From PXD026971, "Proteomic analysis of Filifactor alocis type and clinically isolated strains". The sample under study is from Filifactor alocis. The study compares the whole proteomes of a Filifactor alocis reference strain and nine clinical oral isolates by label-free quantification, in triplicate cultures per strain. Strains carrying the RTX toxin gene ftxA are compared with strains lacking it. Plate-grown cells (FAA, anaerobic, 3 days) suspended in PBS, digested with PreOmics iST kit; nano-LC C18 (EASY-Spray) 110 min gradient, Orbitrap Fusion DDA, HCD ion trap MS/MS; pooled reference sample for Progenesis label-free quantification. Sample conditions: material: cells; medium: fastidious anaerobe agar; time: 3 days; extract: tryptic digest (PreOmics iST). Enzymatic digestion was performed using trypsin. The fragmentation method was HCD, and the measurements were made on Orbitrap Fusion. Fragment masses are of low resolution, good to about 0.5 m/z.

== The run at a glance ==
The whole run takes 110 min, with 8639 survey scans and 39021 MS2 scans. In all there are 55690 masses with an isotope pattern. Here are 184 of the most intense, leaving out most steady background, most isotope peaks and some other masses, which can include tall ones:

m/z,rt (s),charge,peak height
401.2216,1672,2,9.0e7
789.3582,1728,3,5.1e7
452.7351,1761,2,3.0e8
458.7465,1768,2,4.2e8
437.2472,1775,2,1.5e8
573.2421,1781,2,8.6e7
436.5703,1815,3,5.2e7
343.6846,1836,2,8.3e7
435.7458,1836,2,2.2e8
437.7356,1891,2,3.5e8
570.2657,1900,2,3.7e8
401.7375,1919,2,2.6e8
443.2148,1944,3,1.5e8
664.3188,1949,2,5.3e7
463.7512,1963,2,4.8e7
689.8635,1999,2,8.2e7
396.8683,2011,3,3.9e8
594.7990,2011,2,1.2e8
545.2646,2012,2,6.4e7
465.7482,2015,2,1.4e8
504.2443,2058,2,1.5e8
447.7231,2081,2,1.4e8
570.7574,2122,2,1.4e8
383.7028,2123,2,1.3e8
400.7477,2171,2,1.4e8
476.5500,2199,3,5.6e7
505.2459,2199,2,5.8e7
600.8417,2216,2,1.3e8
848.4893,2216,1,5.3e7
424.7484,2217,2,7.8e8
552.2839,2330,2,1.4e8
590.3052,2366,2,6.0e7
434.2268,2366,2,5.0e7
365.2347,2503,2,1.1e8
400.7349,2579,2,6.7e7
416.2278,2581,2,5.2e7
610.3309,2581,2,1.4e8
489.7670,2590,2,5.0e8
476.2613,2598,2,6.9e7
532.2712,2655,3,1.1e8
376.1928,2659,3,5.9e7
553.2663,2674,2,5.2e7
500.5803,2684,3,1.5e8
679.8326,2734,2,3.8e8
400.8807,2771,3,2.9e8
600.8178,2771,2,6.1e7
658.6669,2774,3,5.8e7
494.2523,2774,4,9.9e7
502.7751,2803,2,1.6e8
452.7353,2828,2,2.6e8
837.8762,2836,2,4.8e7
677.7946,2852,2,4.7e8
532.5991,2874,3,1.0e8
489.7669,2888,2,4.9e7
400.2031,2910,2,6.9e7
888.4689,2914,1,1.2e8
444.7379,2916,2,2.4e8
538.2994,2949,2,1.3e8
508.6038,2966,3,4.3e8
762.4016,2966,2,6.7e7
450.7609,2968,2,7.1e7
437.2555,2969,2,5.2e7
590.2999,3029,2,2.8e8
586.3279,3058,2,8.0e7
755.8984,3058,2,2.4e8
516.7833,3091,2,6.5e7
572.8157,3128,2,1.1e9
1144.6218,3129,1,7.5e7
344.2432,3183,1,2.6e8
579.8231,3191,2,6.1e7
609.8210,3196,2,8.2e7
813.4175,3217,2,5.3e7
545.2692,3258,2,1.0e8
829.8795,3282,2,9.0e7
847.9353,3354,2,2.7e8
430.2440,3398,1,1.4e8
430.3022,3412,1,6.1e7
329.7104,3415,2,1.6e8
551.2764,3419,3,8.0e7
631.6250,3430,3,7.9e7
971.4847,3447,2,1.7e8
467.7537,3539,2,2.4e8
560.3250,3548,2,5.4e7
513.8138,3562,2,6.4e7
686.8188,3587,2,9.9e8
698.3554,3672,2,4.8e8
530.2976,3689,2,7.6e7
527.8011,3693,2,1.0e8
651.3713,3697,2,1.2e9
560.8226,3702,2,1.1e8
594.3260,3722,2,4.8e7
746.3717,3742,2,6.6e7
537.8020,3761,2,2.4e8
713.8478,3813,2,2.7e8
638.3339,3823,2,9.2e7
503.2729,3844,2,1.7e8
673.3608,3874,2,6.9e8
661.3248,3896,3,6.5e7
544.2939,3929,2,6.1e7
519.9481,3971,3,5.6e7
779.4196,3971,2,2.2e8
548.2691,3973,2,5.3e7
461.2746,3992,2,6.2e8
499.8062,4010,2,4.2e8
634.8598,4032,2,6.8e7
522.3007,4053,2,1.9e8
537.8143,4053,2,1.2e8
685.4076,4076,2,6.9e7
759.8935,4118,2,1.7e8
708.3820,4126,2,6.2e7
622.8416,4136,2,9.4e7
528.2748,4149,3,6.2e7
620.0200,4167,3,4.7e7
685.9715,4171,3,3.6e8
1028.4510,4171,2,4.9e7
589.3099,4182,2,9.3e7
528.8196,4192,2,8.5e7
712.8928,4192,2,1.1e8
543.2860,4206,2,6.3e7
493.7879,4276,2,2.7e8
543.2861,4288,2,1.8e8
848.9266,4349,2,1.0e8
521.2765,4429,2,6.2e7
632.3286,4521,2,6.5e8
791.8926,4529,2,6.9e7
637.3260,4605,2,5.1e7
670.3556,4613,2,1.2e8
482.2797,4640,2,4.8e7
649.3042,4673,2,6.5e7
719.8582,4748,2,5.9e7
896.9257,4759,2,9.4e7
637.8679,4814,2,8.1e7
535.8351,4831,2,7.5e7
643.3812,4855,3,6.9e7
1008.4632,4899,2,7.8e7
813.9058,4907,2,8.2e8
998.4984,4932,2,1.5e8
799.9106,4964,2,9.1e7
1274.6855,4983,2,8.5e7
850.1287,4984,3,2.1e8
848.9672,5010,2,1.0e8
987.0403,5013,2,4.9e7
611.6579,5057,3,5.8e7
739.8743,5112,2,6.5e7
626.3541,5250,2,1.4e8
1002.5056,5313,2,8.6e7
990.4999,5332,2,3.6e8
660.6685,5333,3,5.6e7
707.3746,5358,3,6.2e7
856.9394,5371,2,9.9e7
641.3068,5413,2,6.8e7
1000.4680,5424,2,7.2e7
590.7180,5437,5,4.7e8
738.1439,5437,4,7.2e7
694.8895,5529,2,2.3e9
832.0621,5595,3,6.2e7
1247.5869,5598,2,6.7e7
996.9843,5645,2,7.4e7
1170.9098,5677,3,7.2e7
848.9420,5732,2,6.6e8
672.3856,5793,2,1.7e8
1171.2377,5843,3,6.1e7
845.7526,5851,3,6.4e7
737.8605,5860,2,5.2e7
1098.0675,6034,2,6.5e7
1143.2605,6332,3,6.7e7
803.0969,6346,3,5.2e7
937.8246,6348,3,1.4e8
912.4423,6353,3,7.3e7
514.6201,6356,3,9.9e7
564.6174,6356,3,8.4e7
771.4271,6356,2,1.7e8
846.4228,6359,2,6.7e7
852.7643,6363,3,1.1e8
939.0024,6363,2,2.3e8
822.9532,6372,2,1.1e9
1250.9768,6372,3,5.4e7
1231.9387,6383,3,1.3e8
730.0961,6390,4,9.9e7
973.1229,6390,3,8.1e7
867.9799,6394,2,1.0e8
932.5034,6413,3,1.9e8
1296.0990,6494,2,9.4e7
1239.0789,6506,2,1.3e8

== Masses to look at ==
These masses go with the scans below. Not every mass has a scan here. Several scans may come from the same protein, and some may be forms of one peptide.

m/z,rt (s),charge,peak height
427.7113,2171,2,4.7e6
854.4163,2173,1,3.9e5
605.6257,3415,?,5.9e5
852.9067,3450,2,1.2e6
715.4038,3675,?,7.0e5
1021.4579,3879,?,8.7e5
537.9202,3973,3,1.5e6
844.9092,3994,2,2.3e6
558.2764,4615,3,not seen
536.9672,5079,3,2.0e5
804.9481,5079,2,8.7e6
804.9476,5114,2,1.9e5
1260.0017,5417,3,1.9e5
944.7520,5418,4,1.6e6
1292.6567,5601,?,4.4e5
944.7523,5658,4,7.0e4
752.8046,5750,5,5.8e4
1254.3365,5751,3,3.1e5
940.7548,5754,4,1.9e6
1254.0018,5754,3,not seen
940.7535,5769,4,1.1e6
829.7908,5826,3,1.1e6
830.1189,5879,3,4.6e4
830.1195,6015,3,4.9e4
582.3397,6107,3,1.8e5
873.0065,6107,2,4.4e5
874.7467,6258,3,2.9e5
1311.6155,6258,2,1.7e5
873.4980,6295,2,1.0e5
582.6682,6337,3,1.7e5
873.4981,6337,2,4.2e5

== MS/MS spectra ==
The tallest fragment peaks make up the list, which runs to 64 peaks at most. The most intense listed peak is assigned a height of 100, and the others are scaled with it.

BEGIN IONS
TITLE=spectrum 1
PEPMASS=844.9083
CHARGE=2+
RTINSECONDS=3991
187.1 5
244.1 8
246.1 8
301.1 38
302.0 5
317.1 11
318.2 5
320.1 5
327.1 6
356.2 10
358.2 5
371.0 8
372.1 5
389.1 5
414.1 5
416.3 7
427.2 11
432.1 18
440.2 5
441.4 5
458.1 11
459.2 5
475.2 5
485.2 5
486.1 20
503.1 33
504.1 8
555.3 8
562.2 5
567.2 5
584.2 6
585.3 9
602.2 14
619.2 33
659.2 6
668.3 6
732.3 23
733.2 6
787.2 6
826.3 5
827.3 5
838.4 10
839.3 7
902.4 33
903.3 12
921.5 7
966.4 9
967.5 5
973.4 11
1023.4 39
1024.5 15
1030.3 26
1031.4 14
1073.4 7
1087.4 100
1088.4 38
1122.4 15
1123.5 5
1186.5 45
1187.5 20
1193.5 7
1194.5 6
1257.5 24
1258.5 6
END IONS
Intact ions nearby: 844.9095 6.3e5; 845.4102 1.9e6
Possible sequences:
- DANMAVGGAGILGGM(ox)NPK, confident
Source protein: Glutaconyl-CoA decarboxylase subunit alpha (gcdA, D6GTN3)
Identified fragments: 187.1 b2+, 244.1 y2+, 301.1 b3+, 358.2 y3+, 414.1 b4-H2O+, 432.1 b4+, 475.2 a5+, 485.2 b5-H2O+, 486.1 b5-NH3+, 503.1 b5+, 504.1 b5+ isotope, 562.2 y5+, 584.2 b6-H2O+, 602.2 b6+, 619.2 y6+, 659.2 b7+, 732.3 y7+, 733.2 y7+ isotope, 787.2 b9+, 826.3 b10-H2O+, 902.4 y9+, 903.3 y9+ isotope, 973.4 y10+, 1030.3 y11+, 1031.4 y11+ isotope, 1087.4 y12+, 1088.4 y12+ isotope, 1186.5 y13+, 1187.5 y13+ isotope, 1257.5 y14+, 1258.5 y14+ isotope

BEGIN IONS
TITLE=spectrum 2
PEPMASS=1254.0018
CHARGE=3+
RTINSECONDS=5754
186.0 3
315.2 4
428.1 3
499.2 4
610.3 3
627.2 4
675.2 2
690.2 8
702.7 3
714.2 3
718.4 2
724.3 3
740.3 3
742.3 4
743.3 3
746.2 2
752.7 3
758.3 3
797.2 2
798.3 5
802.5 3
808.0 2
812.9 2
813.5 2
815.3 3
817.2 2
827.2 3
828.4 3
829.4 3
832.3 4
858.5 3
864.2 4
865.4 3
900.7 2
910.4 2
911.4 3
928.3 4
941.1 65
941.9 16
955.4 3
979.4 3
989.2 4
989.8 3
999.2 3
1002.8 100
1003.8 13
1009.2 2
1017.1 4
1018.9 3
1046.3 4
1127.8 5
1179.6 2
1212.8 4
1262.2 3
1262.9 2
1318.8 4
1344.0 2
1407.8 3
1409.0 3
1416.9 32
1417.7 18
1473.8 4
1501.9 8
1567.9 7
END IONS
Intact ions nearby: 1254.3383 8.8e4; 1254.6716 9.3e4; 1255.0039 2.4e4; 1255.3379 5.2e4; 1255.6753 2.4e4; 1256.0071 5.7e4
Possible sequences:
- NAELAQMGIPVIVGIYGTNPAGGGYHSISPTILIAHK, confident
Source protein: Glutaconyl-CoA decarboxylase subunit alpha (gcdA, D6GTN3)
Identified fragments: 186.0 b2+, 428.1 b4+, 499.2 b5+, 627.2 b6+, 758.3 b7+, 798.3 b8-NH3+, 815.3 b8+, 911.4 b9-NH3+, 928.3 b9+, 979.4 y9+, 1179.6 y11+, 1212.8 y24++, 1262.2 y25++, 1416.9 y28++, 1501.9 y30++

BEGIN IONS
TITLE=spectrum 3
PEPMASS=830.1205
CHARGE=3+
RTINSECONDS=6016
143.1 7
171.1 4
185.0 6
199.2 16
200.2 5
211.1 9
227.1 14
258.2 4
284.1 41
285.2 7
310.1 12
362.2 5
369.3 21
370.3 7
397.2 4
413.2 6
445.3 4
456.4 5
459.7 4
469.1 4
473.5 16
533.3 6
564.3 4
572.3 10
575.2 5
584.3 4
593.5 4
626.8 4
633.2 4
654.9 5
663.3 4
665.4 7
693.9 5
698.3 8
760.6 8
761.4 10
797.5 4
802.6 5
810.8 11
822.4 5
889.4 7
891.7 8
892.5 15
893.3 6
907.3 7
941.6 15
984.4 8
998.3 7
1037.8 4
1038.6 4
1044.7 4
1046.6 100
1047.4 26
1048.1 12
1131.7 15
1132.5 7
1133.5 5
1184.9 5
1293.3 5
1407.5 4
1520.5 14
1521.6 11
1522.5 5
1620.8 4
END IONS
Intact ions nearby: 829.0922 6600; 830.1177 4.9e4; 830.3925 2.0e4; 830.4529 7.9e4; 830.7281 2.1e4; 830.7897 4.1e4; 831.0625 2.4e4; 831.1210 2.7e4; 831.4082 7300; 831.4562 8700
Possible sequences:
- ILGIPLVYVLN(deam)C(cam)SGVKLDEQEK, probable
Source protein: Glutaconyl-CoA decarboxylase subunit alpha (gcdA, D6GTN3)
Identified fragments: 199.2 a2+, 227.1 b2+, 284.1 b3+, 369.3 a4+, 397.2 b4+, 445.3 y7++, 533.3 y4+, 698.3 y18+++, 761.4 y6+, 810.8 y14++, 889.4 y7+, 891.7 y15++, 941.6 y16++, 1046.6 y18++, 1131.7 y20++, 1132.5 y10+, 1133.5 y10+ isotope, 1407.5 y12+, 1520.5 y13+, 1521.6 y13+ isotope

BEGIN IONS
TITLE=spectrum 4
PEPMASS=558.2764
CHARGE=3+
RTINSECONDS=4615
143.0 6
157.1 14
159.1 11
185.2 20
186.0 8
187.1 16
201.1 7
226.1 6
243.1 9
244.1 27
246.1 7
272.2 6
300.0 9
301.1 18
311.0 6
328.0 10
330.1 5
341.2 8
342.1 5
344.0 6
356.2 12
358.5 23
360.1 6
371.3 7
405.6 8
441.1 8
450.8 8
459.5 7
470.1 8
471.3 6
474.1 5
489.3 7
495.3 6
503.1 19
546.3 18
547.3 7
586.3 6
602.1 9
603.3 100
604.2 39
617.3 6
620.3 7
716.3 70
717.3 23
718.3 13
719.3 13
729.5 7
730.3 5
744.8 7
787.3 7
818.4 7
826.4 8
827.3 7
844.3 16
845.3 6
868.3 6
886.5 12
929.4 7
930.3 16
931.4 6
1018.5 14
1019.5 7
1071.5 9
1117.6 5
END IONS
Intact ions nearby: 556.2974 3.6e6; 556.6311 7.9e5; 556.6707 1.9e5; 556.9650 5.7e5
Compared with scan 1, this peptide measures about 15.99 Da lighter. The peaks in common include that scan's b2+, b3+, b5+, b6+, b9+ and y2+. Shifted by that mass: scan 1's y5+ to 546.3, y6+ to 603.3, y9+ to 886.5, y12+ to 1071.5.
Possible sequences:
- DANMAVGGAGILGGMNPK, confident
Source protein: Glutaconyl-CoA decarboxylase subunit alpha (gcdA, D6GTN3)
Identified fragments: 159.1 a2+, 187.1 b2+, 226.1 y2-H2O+, 244.1 y2+, 301.1 b3+, 341.2 y3-NH3+, 489.3 y4+, 503.1 b5+, 546.3 y5+, 547.3 y5+ isotope, 602.1 b6+, 603.3 y6+, 604.2 y6+ isotope, 716.3 y7+ or b8+, 787.3 b9+, 844.3 b10+, 845.3 b10+ isotope, 886.5 y9+, 1071.5 y12+

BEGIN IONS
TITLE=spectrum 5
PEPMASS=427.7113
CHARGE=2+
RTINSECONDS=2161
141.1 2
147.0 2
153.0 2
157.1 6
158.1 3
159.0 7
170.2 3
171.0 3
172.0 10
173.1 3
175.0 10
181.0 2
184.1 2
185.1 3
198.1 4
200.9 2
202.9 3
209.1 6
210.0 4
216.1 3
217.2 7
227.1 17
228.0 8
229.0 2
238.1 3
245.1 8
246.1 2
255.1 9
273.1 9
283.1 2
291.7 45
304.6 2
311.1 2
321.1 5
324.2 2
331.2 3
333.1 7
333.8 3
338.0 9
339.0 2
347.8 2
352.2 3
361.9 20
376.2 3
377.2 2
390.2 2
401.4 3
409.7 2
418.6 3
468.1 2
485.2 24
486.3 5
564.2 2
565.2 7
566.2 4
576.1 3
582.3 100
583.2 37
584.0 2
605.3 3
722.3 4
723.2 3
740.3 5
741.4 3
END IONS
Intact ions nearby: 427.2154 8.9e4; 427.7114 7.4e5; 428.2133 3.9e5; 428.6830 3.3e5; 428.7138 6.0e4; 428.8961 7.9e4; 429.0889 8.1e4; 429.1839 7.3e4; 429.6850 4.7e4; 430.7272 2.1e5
Possible sequences:
- GGGTPFYR, confident
Source protein: Glutaconyl-CoA decarboxylase subunit alpha (gcdA, D6GTN3)
Identified fragments: 157.1 y1-H2O+, 172.0 b3+, 175.0 y1+, 245.1 a4+, 255.1 b4-H2O+, 273.1 b4+, 291.7 y4++, 321.1 y2-NH3+, 338.0 y2+, 352.2 b5-H2O+, 361.9 y6-H2O++, 485.2 y3+, 486.3 y3+ isotope, 565.2 y4-NH3+, 582.3 y4+, 583.2 y4+ isotope, 740.3 y6+, 741.4 y6+ isotope

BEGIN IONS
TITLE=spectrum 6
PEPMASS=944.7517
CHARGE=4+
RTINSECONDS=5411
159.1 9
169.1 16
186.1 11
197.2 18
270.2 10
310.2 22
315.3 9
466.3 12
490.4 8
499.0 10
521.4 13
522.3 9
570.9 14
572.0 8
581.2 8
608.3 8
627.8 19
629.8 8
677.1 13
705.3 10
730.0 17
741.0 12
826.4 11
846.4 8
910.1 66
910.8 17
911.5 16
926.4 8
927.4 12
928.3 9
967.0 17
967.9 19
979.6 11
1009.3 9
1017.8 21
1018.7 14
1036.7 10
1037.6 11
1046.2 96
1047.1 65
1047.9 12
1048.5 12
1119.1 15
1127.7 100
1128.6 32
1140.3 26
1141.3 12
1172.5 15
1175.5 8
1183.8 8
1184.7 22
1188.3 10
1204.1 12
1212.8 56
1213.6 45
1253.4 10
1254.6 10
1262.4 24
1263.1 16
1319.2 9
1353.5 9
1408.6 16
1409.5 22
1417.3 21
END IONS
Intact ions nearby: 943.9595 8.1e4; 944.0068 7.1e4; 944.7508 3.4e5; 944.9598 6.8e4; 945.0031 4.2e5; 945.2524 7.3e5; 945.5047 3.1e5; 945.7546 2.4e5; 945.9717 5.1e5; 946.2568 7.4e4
Compared with scan 2, the neutral mass is about 15.99 Da heavier. Recurring here: scan 2's b2+, y9+, y24++, y25++ and y28++.
Possible sequences:
- NAELAQM(ox)GIPVIVGIYGTNPAGGGYHSISPTILIAHK, probable
Source protein: Glutaconyl-CoA decarboxylase subunit alpha (gcdA, D6GTN3)
Identified fragments: 169.1 b2-NH3+, 186.1 b2+, 490.4 y9++, 581.2 y5+, 910.1 y18++, 926.4 b9-H2O+, 927.4 b9-NH3+, 967.0 y19++, 979.6 y9+, 1017.8 y20++, 1046.2 y21++, 1127.7 y22++, 1140.3 b24-H2O++ or b11+, 1212.8 y24++, 1262.4 y25++, 1417.3 y28++

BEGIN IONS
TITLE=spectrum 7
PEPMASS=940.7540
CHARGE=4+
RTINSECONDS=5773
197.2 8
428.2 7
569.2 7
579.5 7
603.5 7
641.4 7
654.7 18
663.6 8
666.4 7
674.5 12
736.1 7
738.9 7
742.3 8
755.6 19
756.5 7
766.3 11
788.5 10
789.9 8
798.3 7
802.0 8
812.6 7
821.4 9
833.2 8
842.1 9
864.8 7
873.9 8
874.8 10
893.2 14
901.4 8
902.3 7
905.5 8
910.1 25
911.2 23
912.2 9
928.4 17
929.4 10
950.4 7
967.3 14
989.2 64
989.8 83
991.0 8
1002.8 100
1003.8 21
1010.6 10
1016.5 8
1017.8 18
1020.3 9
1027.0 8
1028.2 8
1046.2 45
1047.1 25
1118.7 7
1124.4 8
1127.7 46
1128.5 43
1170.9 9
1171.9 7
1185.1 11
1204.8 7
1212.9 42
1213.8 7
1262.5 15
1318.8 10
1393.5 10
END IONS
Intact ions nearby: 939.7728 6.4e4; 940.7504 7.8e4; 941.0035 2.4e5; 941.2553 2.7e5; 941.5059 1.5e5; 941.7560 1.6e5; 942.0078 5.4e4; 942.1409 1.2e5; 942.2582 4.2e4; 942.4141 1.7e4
Same neutral mass as scan 2, in a different charge state and at about the same time. Shared peaks include that scan's b4+, b9+, y24++ and y25++.
Possible sequences:
- NAELAQMGIPVIVGIYGTNPAGGGYHSISPTILIAHK, probable
Source protein: Glutaconyl-CoA decarboxylase subunit alpha (gcdA, D6GTN3)
Identified fragments: 428.2 b4+, 789.9 y23+++, 798.3 b8-NH3+, 842.1 y25+++, 905.5 b18-H2O++, 910.1 y18++, 928.4 b9+, 929.4 b9+ isotope, 967.3 y19++, 1017.8 y20++, 1020.3 b20++, 1046.2 y21++, 1118.7 y22-H2O++, 1124.4 b11+, 1127.7 y22++, 1212.9 y24++, 1262.5 y25++, 1318.8 y26++, 1393.5 b14+

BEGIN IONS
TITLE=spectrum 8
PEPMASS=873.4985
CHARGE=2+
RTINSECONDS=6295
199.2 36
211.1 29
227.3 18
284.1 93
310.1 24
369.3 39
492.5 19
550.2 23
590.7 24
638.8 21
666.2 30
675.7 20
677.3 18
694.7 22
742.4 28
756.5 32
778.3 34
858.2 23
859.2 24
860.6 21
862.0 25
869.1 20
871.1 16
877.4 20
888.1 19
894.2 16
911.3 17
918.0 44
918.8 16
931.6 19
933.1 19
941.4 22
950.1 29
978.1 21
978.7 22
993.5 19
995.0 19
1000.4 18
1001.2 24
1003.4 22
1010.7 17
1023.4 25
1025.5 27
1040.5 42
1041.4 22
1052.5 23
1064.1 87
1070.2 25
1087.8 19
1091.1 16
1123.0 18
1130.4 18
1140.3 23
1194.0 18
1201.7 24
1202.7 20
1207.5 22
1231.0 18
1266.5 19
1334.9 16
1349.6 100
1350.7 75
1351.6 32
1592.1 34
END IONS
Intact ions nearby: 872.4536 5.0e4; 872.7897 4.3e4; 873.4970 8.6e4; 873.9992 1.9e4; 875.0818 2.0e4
Relative to scan 3, the neutral mass is about 742.36 Da lighter. The peaks in common include scan 3's b2+ and b3+. Shifted by that mass: that scan's y13+ to 778.3 (y7+ here).
Possible sequences:
- ILGIPLVYVLN(deam)C(cam)SGVK, likely
Source protein: Glutaconyl-CoA decarboxylase subunit alpha (gcdA, D6GTN3), if the peptide is right
Identified fragments: 199.2 a2+, 227.3 b2+, 284.1 b3+, 369.3 a4+, 550.2 y5+, 778.3 y7+, 877.4 y8+, 1023.4 y9-NH3+, 1040.5 y9+, 1041.4 y9+ isotope, 1349.6 y12+, 1350.7 y12+ isotope

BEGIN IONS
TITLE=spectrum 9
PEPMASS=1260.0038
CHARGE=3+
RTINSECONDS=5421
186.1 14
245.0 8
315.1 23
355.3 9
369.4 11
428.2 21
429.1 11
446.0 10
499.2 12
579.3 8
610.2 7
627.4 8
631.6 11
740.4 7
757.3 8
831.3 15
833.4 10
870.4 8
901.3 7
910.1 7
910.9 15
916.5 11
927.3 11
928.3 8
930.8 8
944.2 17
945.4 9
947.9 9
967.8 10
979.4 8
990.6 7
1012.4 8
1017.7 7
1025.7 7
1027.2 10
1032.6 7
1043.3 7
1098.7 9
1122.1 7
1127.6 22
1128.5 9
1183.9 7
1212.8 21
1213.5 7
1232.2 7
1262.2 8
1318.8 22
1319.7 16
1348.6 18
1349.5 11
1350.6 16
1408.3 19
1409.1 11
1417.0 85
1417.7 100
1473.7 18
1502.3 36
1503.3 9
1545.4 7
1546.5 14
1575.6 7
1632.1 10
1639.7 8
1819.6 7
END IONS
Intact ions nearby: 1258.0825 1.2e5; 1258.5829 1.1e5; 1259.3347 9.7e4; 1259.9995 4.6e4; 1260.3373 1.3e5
Possible sequences:
- NAELAQM(ox)GIPVIVGIYGTNPAGGGYHSISPTILIAHK with an M+2 precursor, confident
Source protein: Glutaconyl-CoA decarboxylase subunit alpha (gcdA, D6GTN3)
Identified fragments: 186.1 b2+, 315.1 b3+, 355.3 y3+, 428.2 b4+, 499.2 b5+, 610.2 b6-NH3+, 627.4 b6+ or b12++, 740.4 y13++, 757.3 b7-NH3+, 831.3 b8+, 910.1 y18++, 916.5 a9+, 927.3 b9-NH3+, 928.3 b9-NH3+ isotope, 1017.7 y20++, 1127.6 y22++, 1183.9 y23++, 1212.8 y24++, 1262.2 y25++, 1318.8 y26++, 1417.0 y28++, 1473.7 y29++, 1502.3 y30++, 1575.6 y31++, 1639.7 y32++

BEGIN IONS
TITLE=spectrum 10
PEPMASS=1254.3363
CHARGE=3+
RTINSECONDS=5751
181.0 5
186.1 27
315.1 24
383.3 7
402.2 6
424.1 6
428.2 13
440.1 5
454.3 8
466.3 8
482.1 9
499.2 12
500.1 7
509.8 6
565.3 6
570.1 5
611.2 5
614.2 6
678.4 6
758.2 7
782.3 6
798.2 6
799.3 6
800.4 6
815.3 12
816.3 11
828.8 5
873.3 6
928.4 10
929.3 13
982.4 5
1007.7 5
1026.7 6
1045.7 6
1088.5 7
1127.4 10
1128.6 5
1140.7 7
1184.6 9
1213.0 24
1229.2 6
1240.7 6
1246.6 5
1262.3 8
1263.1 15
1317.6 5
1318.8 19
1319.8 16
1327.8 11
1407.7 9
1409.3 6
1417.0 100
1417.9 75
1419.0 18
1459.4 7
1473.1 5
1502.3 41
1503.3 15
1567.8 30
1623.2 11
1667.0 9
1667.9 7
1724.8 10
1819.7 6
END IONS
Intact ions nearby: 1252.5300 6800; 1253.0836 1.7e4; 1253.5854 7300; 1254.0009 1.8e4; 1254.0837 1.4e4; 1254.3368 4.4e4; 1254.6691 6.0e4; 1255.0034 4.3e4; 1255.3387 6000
Possible sequences:
- NAELAQMGIPVIVGIYGTNPAGGGYHSISPTILIAHK with an M+1 precursor, probable
Source protein: Glutaconyl-CoA decarboxylase subunit alpha (gcdA, D6GTN3)
Identified fragments: 186.1 b2+, 315.1 b3+, 428.2 b4+, 482.1 b5-NH3+, 499.2 b5+, 758.2 b7+, 798.2 b8-NH3+, 815.3 b8+, 928.4 b9+, 1127.4 y22++, 1184.6 y23++, 1213.0 y24++, 1262.3 y25++, 1318.8 y26++ or b13-H2O+, 1407.7 y28-H2O++, 1417.0 y28++, 1567.8 y31++, 1667.0 y33++

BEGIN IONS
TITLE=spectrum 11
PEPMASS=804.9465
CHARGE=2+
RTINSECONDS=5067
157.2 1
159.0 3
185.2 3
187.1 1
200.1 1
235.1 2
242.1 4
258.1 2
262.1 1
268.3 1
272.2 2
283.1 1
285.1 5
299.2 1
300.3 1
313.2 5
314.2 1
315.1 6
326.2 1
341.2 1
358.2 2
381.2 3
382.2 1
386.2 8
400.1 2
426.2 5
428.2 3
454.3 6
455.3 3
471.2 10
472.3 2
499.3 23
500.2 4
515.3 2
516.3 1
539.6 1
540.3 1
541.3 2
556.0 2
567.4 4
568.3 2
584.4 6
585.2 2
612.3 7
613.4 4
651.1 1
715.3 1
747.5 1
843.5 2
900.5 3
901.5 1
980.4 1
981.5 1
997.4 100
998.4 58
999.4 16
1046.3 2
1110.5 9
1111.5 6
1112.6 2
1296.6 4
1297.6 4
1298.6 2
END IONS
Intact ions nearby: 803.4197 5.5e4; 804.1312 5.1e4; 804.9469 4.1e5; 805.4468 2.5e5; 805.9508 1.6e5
Possible sequences:
- LAGAWIPGQAENLLR, confident
Source protein: Glutaconyl-CoA decarboxylase subunit alpha (gcdA, D6GTN3)
Identified fragments: 159.0 W immonium, 185.2 b2+, 242.1 b3+, 285.1 a4+, 313.2 b4+, 471.2 a5+, 499.3 b5+, 500.2 b5+ isotope, 584.4 a6+, 612.3 b6+, 900.5 y8+, 901.5 y8+ isotope, 997.4 y9+, 998.4 y9+ isotope, 1110.5 y10+, 1111.5 y10+ isotope, 1296.6 y11+, 1297.6 y11+ isotope

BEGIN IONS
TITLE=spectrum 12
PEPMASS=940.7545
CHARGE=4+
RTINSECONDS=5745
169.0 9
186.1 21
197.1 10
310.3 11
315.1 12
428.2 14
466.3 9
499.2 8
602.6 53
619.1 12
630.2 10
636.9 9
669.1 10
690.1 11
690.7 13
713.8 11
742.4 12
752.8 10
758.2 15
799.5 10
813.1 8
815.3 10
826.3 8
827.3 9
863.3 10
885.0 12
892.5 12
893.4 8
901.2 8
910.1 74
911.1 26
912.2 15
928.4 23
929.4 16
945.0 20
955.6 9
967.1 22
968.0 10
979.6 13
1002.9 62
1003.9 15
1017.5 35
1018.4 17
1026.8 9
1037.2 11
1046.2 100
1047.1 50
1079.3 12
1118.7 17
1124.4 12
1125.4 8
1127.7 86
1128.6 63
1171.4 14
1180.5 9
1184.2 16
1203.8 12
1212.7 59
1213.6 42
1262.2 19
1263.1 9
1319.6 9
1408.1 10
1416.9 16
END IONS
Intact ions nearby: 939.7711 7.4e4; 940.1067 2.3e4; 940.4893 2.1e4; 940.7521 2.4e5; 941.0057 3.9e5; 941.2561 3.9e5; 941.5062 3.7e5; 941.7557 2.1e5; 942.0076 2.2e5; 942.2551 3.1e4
Same precursor as scan 7 and at about the same time. Recurring here: that scan's b11+, y18++, y19++, y20++, y21++, y22++, y24++ and y25++.
Possible sequences:
- NAELAQMGIPVIVGIYGTNPAGGGYHSISPTILIAHK, confident
Source protein: Glutaconyl-CoA decarboxylase subunit alpha (gcdA, D6GTN3)
Identified fragments: 169.0 b2-NH3+, 186.1 b2+, 315.1 b3+, 428.2 b4+, 499.2 b5+, 758.2 b7+, 815.3 b8+, 892.5 y8+, 893.4 y8+ isotope, 910.1 y18++, 928.4 b9+, 929.4 b9+ isotope, 945.0 y28+++, 967.1 y19++, 979.6 y9+, 1017.5 y20++, 1037.2 y21-H2O++, 1046.2 y21++, 1124.4 b11+, 1125.4 b11+ isotope, 1127.7 y22++, 1184.2 y23++, 1212.7 y24++, 1262.2 y25++, 1319.6 b13-NH3+, 1416.9 y28++

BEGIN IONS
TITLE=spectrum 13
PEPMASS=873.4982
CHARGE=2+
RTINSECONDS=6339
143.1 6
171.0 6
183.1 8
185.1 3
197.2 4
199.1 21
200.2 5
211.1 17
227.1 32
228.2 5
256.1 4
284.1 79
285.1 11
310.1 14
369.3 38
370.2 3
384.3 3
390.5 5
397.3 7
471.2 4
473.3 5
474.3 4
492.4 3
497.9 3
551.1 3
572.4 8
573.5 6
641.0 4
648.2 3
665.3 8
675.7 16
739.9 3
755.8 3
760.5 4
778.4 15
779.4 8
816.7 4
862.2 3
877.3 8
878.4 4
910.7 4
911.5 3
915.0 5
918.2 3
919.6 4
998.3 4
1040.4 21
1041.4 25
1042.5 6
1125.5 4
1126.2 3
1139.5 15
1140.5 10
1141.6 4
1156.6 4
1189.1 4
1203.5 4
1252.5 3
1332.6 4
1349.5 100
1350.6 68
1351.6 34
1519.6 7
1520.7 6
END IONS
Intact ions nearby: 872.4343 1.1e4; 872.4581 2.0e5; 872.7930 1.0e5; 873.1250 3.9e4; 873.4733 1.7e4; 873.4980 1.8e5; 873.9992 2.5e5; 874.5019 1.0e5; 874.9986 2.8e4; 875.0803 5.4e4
Compared with scan 3, this peptide measures about 742.36 Da lighter. The peaks in common include that scan's b2+, b3+ and b4+. Shifted by that mass, divided by the ion's charge: that scan's y12+ to 665.3 (y6+ here), y13+ to 778.4 (y7+ here), y18++ to 675.7 (y12++ here).
Possible sequences:
- ILGIPLVYVLN(deam)C(cam)SGVK, probable
Source protein: Glutaconyl-CoA decarboxylase subunit alpha (gcdA, D6GTN3)
Identified fragments: 199.1 a2+, 227.1 b2+, 256.1 a3+, 284.1 b3+, 369.3 a4+, 397.3 b4+, 648.2 y6-NH3+, 665.3 y6+, 675.7 y12++, 778.4 y7+, 779.4 y7+ isotope, 877.3 y8+, 878.4 y8+ isotope, 1040.4 y9+, 1139.5 y10+, 1140.5 y10+ isotope, 1332.6 y12-NH3+, 1349.5 y12+, 1350.6 y12+ isotope

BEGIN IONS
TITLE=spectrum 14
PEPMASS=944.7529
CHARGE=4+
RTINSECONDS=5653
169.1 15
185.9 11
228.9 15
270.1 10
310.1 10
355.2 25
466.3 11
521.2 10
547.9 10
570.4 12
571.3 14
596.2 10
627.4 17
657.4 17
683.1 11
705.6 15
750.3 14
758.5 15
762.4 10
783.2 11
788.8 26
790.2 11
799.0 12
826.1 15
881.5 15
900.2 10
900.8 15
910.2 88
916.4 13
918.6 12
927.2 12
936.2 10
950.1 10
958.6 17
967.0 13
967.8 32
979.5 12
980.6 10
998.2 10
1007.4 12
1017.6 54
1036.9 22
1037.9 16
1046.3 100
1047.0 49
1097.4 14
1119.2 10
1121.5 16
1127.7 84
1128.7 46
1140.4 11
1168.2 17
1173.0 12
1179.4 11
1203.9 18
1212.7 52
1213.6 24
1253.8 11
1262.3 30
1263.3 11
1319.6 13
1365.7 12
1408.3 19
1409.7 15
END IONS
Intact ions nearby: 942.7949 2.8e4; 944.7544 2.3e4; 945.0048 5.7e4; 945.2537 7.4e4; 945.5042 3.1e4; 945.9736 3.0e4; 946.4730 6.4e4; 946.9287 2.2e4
Same precursor as scan 6, but 4 min later. Recurring here: scan 6's b2+, y18++, y19++, y20++, y21++, y22++, y24++ and y25++.
Possible sequences:
- NAELAQM(ox)GIPVIVGIYGTNPAGGGYHSISPTILIAHK, probable
Source protein: Glutaconyl-CoA decarboxylase subunit alpha (gcdA, D6GTN3)
Identified fragments: 169.1 b2-NH3+, 185.9 b2+, 355.2 y3+, 627.4 b6+, 826.1 y16++, 910.2 y18++, 916.4 a9+, 967.0 y19++, 979.5 y9+ or b19++, 1017.6 y20++, 1046.3 y21++, 1127.7 y22++, 1212.7 y24++, 1262.3 y25++, 1409.7 b14+

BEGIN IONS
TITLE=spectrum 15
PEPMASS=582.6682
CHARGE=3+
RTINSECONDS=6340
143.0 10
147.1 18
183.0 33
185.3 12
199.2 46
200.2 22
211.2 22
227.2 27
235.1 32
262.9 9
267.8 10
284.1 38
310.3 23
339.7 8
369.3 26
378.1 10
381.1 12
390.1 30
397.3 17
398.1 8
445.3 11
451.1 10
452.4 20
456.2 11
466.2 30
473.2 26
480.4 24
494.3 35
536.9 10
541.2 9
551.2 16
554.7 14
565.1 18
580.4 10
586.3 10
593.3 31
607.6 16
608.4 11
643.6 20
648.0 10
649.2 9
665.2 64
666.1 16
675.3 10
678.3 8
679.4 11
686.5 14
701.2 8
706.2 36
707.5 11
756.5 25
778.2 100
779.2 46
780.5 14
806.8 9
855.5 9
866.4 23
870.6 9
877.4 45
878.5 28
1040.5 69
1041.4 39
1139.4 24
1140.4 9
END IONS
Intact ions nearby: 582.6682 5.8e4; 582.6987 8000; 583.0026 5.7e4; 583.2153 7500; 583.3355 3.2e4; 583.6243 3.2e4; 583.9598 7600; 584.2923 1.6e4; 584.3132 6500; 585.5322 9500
Same neutral mass as scan 13, at another charge and at about the same time. The peaks in common include that scan's b3+, b4+, y6+, y7+, y8+, y9+, y10+ and y12++.
Possible sequences:
- ILGIPLVYVLN(deam)C(cam)SGVK, likely
Source protein: Glutaconyl-CoA decarboxylase subunit alpha (gcdA, D6GTN3), if the peptide is right
Identified fragments: 147.1 y1+, 199.2 a2+ or b4++, 227.2 b2+, 284.1 b3+, 390.1 y4+, 397.3 b4+, 494.3 b5+, 541.2 b10++, 665.2 y6+, 666.1 y6+ isotope, 675.3 y12++, 706.2 b7+, 778.2 y7+, 779.2 y7+ isotope, 877.4 y8+, 878.5 y8+ isotope, 1040.5 y9+, 1041.4 y9+ isotope, 1139.4 y10+, 1140.4 y10+ isotope

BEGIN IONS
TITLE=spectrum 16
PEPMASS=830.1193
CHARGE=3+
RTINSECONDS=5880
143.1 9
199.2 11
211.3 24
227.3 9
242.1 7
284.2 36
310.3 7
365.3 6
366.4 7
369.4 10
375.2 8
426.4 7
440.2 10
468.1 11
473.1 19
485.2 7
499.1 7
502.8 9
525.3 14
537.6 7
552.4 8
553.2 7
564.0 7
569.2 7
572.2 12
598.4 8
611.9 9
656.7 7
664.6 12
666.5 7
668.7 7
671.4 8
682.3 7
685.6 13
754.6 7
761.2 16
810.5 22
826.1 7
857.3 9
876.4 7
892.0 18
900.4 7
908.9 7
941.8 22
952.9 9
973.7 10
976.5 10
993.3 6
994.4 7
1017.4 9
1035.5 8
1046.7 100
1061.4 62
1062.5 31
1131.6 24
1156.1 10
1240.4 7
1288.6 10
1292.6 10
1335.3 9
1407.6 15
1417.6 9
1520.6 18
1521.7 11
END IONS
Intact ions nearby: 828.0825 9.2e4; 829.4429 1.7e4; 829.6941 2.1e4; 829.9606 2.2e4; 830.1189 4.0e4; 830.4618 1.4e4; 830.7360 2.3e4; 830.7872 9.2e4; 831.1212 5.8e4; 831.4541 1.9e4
The same precursor as scan 3, but 2 min earlier. Recurring here: that scan's b3+, y12+, y13+, y14++, y15++, y16++, y18++ and y20++.
Possible sequences:
- ILGIPLVYVLN(deam)C(cam)SGVKLDEQEK, probable
Source protein: Glutaconyl-CoA decarboxylase subunit alpha (gcdA, D6GTN3)
Identified fragments: 199.2 a2+, 227.3 b2+, 284.2 b3+, 761.2 y6+ or y13++, 810.5 y14++, 892.0 y15++, 941.8 y16++, 1046.7 y18++, 1131.6 y20++, 1292.6 y11+, 1407.6 y12+, 1520.6 y13+, 1521.7 y13+ isotope

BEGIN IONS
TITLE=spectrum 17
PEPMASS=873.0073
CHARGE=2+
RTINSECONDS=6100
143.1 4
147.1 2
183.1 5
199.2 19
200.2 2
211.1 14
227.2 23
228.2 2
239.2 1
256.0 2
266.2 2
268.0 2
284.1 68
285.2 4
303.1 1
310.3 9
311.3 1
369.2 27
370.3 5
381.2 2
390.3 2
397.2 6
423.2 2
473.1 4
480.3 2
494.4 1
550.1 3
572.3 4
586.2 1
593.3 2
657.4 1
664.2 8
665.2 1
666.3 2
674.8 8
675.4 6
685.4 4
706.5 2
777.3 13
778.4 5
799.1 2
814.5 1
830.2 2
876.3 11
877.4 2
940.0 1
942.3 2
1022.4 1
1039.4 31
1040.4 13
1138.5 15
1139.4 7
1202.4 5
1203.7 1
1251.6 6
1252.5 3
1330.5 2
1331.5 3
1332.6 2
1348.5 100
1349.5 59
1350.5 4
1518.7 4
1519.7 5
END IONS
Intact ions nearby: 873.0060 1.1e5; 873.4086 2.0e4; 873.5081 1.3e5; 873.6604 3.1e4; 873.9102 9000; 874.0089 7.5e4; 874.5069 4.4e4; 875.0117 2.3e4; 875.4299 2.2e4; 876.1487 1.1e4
Relative to scan 13, this peptide measures about 0.98 Da lighter. Recurring here: that scan's b2+, b3+ and b4+.
Possible sequences:
- ILGIPLVYVLNC(cam)SGVK, confident
Source protein: Glutaconyl-CoA decarboxylase subunit alpha (gcdA, D6GTN3)
Identified fragments: 199.2 a2+, 227.2 b2+, 256.0 a3+, 284.1 b3+, 303.1 y3+, 369.2 a4+, 390.3 y4+, 397.2 b4+, 550.1 y5+, 664.2 y6+, 665.2 y6+ isotope, 674.8 y12++, 777.3 y7+, 778.4 y7+ isotope, 876.3 y8+, 877.4 y8+ isotope, 1039.4 y9+, 1040.4 y9+ isotope, 1138.5 y10+, 1139.4 y10+ isotope, 1251.6 y11+, 1252.5 y11+ isotope, 1331.5 y12-NH3+, 1332.6 y12-NH3+ isotope, 1348.5 y12+, 1349.5 y12+ isotope, 1518.7 y14+, 1519.7 y14+ isotope

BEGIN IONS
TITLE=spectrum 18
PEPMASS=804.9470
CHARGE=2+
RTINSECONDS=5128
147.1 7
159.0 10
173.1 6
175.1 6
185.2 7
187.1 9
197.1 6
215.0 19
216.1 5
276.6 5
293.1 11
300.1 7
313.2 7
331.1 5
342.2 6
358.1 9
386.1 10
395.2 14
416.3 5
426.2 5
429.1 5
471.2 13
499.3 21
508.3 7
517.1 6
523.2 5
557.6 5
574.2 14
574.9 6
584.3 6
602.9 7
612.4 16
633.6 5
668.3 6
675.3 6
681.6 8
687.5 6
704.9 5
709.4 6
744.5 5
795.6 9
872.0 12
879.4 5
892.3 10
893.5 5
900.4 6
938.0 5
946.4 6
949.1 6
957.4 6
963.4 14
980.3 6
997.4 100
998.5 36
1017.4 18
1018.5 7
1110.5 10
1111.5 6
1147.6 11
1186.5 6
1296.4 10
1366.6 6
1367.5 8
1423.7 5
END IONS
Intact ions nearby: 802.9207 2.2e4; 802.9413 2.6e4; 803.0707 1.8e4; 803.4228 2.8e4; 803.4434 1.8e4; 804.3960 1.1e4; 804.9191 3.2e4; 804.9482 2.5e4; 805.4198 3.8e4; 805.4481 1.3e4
The same precursor as scan 11. Recurring here: that scan's b4+, b6+, y8+, y9+, y10+ and y11+.
Possible sequences:
- LAGAWIPGQAENLLR, confident
Source protein: Glutaconyl-CoA decarboxylase subunit alpha (gcdA, D6GTN3)
Identified fragments: 159.0 W immonium, 175.1 y1+, 313.2 b4+, 471.2 a5+, 499.3 b5+ or y9++, 584.3 a6+, 612.4 b6+, 709.4 b7+, 795.6 precursor-H2O++, 900.4 y8+, 980.3 y9-NH3+, 997.4 y9+, 998.5 y9+ isotope, 1110.5 y10+, 1111.5 y10+ isotope, 1296.4 y11+, 1367.5 y12+

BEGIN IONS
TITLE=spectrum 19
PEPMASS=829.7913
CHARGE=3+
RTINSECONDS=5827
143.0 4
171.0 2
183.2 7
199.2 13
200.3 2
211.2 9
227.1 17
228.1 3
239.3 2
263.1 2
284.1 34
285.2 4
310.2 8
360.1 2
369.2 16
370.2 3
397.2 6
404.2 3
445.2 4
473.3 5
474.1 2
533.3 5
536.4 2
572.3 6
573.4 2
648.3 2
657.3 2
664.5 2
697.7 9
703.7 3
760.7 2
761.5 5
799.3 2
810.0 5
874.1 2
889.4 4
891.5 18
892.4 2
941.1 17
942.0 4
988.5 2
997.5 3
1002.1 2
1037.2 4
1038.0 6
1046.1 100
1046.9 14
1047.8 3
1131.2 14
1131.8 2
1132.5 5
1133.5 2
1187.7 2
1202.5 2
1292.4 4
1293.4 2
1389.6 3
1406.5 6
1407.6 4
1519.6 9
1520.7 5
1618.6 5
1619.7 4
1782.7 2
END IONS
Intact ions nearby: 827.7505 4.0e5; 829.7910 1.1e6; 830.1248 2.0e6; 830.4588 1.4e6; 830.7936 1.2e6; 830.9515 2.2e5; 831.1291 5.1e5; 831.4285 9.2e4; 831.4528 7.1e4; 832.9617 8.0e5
Against scan 16, the neutral mass is about 0.98 Da lighter. Recurring here: scan 16's b2+, b3+, y11+, y15++ and y20++.
Possible sequences:
- ILGIPLVYVLNC(cam)SGVKLDEQEK, confident
Source protein: Glutaconyl-CoA decarboxylase subunit alpha (gcdA, D6GTN3)
Identified fragments: 199.2 a2+ or b4++, 227.1 b2+, 284.1 b3+, 369.2 a4+, 397.2 b4+, 404.2 y3+, 445.2 y7++, 533.3 y4+, 648.3 y5+, 697.7 y18+++, 703.7 y12++, 761.5 y6+, 810.0 y14++, 889.4 y7+, 891.5 y15++, 941.1 y16++, 988.5 y8+, 997.5 y17++, 1037.2 y18-H2O++, 1046.1 y18++, 1131.2 y20++, 1132.5 y10+, 1133.5 y10+ isotope, 1292.4 y11+, 1293.4 y11+ isotope, 1389.6 y12-NH3+, 1406.5 y12+, 1407.6 y12+ isotope, 1519.6 y13+, 1520.7 y13+ isotope, 1618.6 y14+, 1619.7 y14+ isotope

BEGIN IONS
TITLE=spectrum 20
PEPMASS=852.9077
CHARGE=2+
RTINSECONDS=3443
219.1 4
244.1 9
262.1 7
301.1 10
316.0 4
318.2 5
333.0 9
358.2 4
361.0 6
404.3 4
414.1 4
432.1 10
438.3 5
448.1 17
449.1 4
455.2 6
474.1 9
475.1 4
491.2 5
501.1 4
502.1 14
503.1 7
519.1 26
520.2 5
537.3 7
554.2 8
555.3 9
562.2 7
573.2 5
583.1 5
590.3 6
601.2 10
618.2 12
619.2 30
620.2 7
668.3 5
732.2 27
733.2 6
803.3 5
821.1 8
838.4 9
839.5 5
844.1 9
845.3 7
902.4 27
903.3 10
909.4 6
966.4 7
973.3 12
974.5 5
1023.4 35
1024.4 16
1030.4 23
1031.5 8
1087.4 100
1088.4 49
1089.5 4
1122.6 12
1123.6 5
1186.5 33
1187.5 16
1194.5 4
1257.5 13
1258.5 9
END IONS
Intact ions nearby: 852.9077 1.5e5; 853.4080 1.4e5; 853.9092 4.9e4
Relative to scan 1, this peptide measures about 16.00 Da heavier. Shared peaks include that scan's y3+, y5+, y6+, y9+, y11+, y12+, y13+ and y14+. Moved by the same mass: that scan's b4+ to 448.1, b5+ to 519.1, b6+ to 618.2, b9+ to 803.3.
Possible sequences:
- DANM(ox)AVGGAGILGGM(ox)NPK, confident
Source protein: Glutaconyl-CoA decarboxylase subunit alpha (gcdA, D6GTN3)
Identified fragments: 244.1 y2+, 301.1 b3+, 358.2 y3+, 448.1 b4+, 449.1 b4+ isotope, 491.2 a5+, 501.1 b5-H2O+, 502.1 b5-NH3+, 519.1 b5+, 520.2 b5+ isotope, 562.2 y5+, 590.3 a6+, 601.2 b6-NH3+ or y6-H2O+, 618.2 b6+, 619.2 y6+, 620.2 y6+ isotope, 732.2 b8+ or y7+, 803.3 b9+, 844.1 precursor-H2O++, 845.3 y8+, 902.4 y9+, 903.3 y9+ isotope, 973.3 b11+ or y10+, 1030.4 y11+, 1031.5 y11+ isotope, 1087.4 y12+, 1088.4 y12+ isotope, 1186.5 y13+, 1187.5 y13+ isotope, 1257.5 y14+, 1258.5 y14+ isotope

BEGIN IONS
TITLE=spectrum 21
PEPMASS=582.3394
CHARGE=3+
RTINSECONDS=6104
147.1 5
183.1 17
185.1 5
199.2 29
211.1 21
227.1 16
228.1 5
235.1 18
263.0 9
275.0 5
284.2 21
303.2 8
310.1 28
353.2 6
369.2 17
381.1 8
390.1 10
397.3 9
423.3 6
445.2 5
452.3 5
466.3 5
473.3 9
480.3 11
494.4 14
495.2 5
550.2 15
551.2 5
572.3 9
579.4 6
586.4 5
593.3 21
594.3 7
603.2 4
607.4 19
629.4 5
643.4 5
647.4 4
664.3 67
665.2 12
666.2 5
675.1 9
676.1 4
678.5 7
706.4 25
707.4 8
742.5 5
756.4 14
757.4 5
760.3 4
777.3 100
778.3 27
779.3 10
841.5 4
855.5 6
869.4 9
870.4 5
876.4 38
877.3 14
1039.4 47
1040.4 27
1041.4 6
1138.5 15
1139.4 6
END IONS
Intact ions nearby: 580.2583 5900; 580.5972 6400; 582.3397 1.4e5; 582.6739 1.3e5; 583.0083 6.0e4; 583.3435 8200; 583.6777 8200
Same neutral mass as scan 17, at another charge and at about the same time. The peaks in common include scan 17's y4+, y5+, y6+, y7+, y8+, y9+, y10+ and y12++.
Possible sequences:
- ILGIPLVYVLNC(cam)SGVK, confident
Source protein: Glutaconyl-CoA decarboxylase subunit alpha (gcdA, D6GTN3)
Identified fragments: 147.1 y1+, 199.2 a2+ or b4++, 227.1 b2+, 284.2 b3+, 303.2 y3+, 369.2 a4+, 390.1 y4+, 397.3 b4+, 466.3 a5+, 494.4 b5+, 495.2 b5+ isotope, 550.2 y5+, 551.2 y5+ isotope, 579.4 a6+, 607.4 b6+, 664.3 y6+, 665.2 y6+ isotope, 675.1 y12++, 706.4 b7+, 707.4 b7+ isotope, 777.3 y7+, 778.3 y7+ isotope, 869.4 b8+, 870.4 b8+ isotope, 876.4 y8+, 877.3 y8+ isotope, 1039.4 y9+, 1040.4 y9+ isotope, 1138.5 y10+, 1139.4 y10+ isotope

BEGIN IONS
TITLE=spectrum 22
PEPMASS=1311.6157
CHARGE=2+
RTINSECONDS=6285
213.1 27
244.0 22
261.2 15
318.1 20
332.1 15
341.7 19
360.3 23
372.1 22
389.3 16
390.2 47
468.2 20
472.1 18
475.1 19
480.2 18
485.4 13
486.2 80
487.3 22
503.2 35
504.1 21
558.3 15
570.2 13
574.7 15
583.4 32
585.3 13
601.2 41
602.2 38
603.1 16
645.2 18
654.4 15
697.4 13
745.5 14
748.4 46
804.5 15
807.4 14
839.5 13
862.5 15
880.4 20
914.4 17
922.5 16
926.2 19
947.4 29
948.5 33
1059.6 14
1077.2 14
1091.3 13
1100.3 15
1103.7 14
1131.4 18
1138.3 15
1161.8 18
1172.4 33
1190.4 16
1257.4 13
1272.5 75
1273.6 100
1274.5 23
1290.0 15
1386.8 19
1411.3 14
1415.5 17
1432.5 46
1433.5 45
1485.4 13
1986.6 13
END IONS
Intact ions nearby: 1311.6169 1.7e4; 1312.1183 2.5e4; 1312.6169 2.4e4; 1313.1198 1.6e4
Possible sequences:
- IEM(ox)LVDEGTWC(cam)PLNSLFDPAGNK, confident
Source protein: Glutaconyl-CoA decarboxylase subunit alpha (gcdA, D6GTN3)
Identified fragments: 244.0 y2-NH3+, 261.2 y2+, 318.1 y3+, 372.1 b3-H2O+ or y4-NH3+, 389.3 y4+, 390.2 b3+, 468.2 y5-H2O+, 486.2 y5+, 487.3 y5+ isotope, 503.2 b4+, 601.2 y6+, 748.4 y7+, 948.5 y9+, 1172.4 b10-H2O+, 1190.4 b10+ or y21++, 1272.5 y12+, 1415.5 y13-NH3+, 1432.5 y13+, 1433.5 y13+ isotope

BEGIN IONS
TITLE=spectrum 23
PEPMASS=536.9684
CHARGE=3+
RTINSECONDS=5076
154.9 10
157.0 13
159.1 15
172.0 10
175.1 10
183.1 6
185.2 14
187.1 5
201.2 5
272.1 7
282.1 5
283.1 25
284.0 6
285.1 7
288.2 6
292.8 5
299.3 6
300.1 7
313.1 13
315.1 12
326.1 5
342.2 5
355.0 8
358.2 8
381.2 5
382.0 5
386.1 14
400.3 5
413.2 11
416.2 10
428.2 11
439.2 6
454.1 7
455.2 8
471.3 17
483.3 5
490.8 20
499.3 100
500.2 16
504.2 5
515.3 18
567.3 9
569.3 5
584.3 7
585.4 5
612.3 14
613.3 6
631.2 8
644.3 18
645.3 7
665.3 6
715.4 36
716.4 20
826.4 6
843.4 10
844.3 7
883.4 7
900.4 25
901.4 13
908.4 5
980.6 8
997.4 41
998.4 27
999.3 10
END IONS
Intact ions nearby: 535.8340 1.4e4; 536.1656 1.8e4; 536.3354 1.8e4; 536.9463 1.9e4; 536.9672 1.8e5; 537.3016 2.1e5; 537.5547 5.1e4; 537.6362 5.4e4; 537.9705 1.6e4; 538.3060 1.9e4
The same neutral mass as scan 18, in a different charge state. Recurring here: scan 18's b4+, b6+, y1+, y8+ and y9+.
Possible sequences:
- LAGAWIPGQAENLLR, confident
Source protein: Glutaconyl-CoA decarboxylase subunit alpha (gcdA, D6GTN3)
Identified fragments: 157.0 a2+ or y1-H2O+, 159.1 W immonium, 175.1 y1+, 185.2 b2+, 201.2 y3++, 288.2 y2+, 313.1 b4+, 358.2 y6++, 413.2 y7-H2O++, 471.3 a5+, 483.3 b10++, 499.3 y9++ or b5+, 515.3 y4+, 612.3 b6+, 613.3 b6+ isotope, 644.3 y5+, 645.3 y5+ isotope, 715.4 y6+, 716.4 y6+ isotope, 843.4 y7+, 900.4 y8+, 901.4 y8+ isotope, 997.4 y9+, 998.4 y9+ isotope

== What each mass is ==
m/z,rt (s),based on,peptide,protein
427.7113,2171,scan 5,GGGTPFYR,gcdA
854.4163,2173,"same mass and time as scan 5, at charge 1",GGGTPFYR,gcdA
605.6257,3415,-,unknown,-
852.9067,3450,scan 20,DANM(ox)AVGGAGILGGM(ox)NPK,gcdA
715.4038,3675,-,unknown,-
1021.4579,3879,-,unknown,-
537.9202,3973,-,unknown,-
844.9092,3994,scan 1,DANMAVGGAGILGGM(ox)NPK,gcdA
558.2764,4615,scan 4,DANMAVGGAGILGGMNPK,gcdA
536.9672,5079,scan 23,LAGAWIPGQAENLLR,gcdA
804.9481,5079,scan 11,LAGAWIPGQAENLLR,gcdA
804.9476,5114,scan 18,LAGAWIPGQAENLLR,gcdA
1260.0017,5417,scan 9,NAELAQM(ox)GIPVIVGIYGTNPAGGGYHSISPTILIAHK with an M+2 precursor,gcdA
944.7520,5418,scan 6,NAELAQM(ox)GIPVIVGIYGTNPAGGGYHSISPTILIAHK,gcdA
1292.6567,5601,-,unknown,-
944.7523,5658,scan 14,NAELAQM(ox)GIPVIVGIYGTNPAGGGYHSISPTILIAHK,gcdA
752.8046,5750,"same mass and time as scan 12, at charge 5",NAELAQMGIPVIVGIYGTNPAGGGYHSISPTILIAHK,gcdA
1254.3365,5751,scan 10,NAELAQMGIPVIVGIYGTNPAGGGYHSISPTILIAHK with an M+1 precursor,gcdA
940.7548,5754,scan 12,NAELAQMGIPVIVGIYGTNPAGGGYHSISPTILIAHK,gcdA
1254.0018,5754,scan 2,NAELAQMGIPVIVGIYGTNPAGGGYHSISPTILIAHK,gcdA
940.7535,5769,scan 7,NAELAQMGIPVIVGIYGTNPAGGGYHSISPTILIAHK,gcdA
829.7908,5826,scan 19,ILGIPLVYVLNC(cam)SGVKLDEQEK,gcdA
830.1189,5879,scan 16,ILGIPLVYVLN(deam)C(cam)SGVKLDEQEK,gcdA
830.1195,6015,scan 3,ILGIPLVYVLN(deam)C(cam)SGVKLDEQEK,gcdA
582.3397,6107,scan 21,ILGIPLVYVLNC(cam)SGVK,gcdA
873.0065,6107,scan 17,ILGIPLVYVLNC(cam)SGVK,gcdA
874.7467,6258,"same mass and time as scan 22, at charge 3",IEM(ox)LVDEGTWC(cam)PLNSLFDPAGNK,gcdA
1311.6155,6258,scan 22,IEM(ox)LVDEGTWC(cam)PLNSLFDPAGNK,gcdA
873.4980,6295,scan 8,ILGIPLVYVLN(deam)C(cam)SGVK (uncertain),"gcdA, if the peptide is right"
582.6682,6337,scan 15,ILGIPLVYVLN(deam)C(cam)SGVK (uncertain),"gcdA, if the peptide is right"
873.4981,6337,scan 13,ILGIPLVYVLN(deam)C(cam)SGVK,gcdA

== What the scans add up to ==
- Scans 1, 2, 3, 4, 5, 6, 7, 9, 10, 11, 12, 13, 14, 16, 17, 18, 19, 20, 21, 22 and 23: 7 peptides of Glutaconyl-CoA decarboxylase subunit alpha (gcdA, D6GTN3). These scans cover residues 67-89, 117-131, 138-159 and 166-228 of its 585 residues. Scans 8 and 15 may belong here too.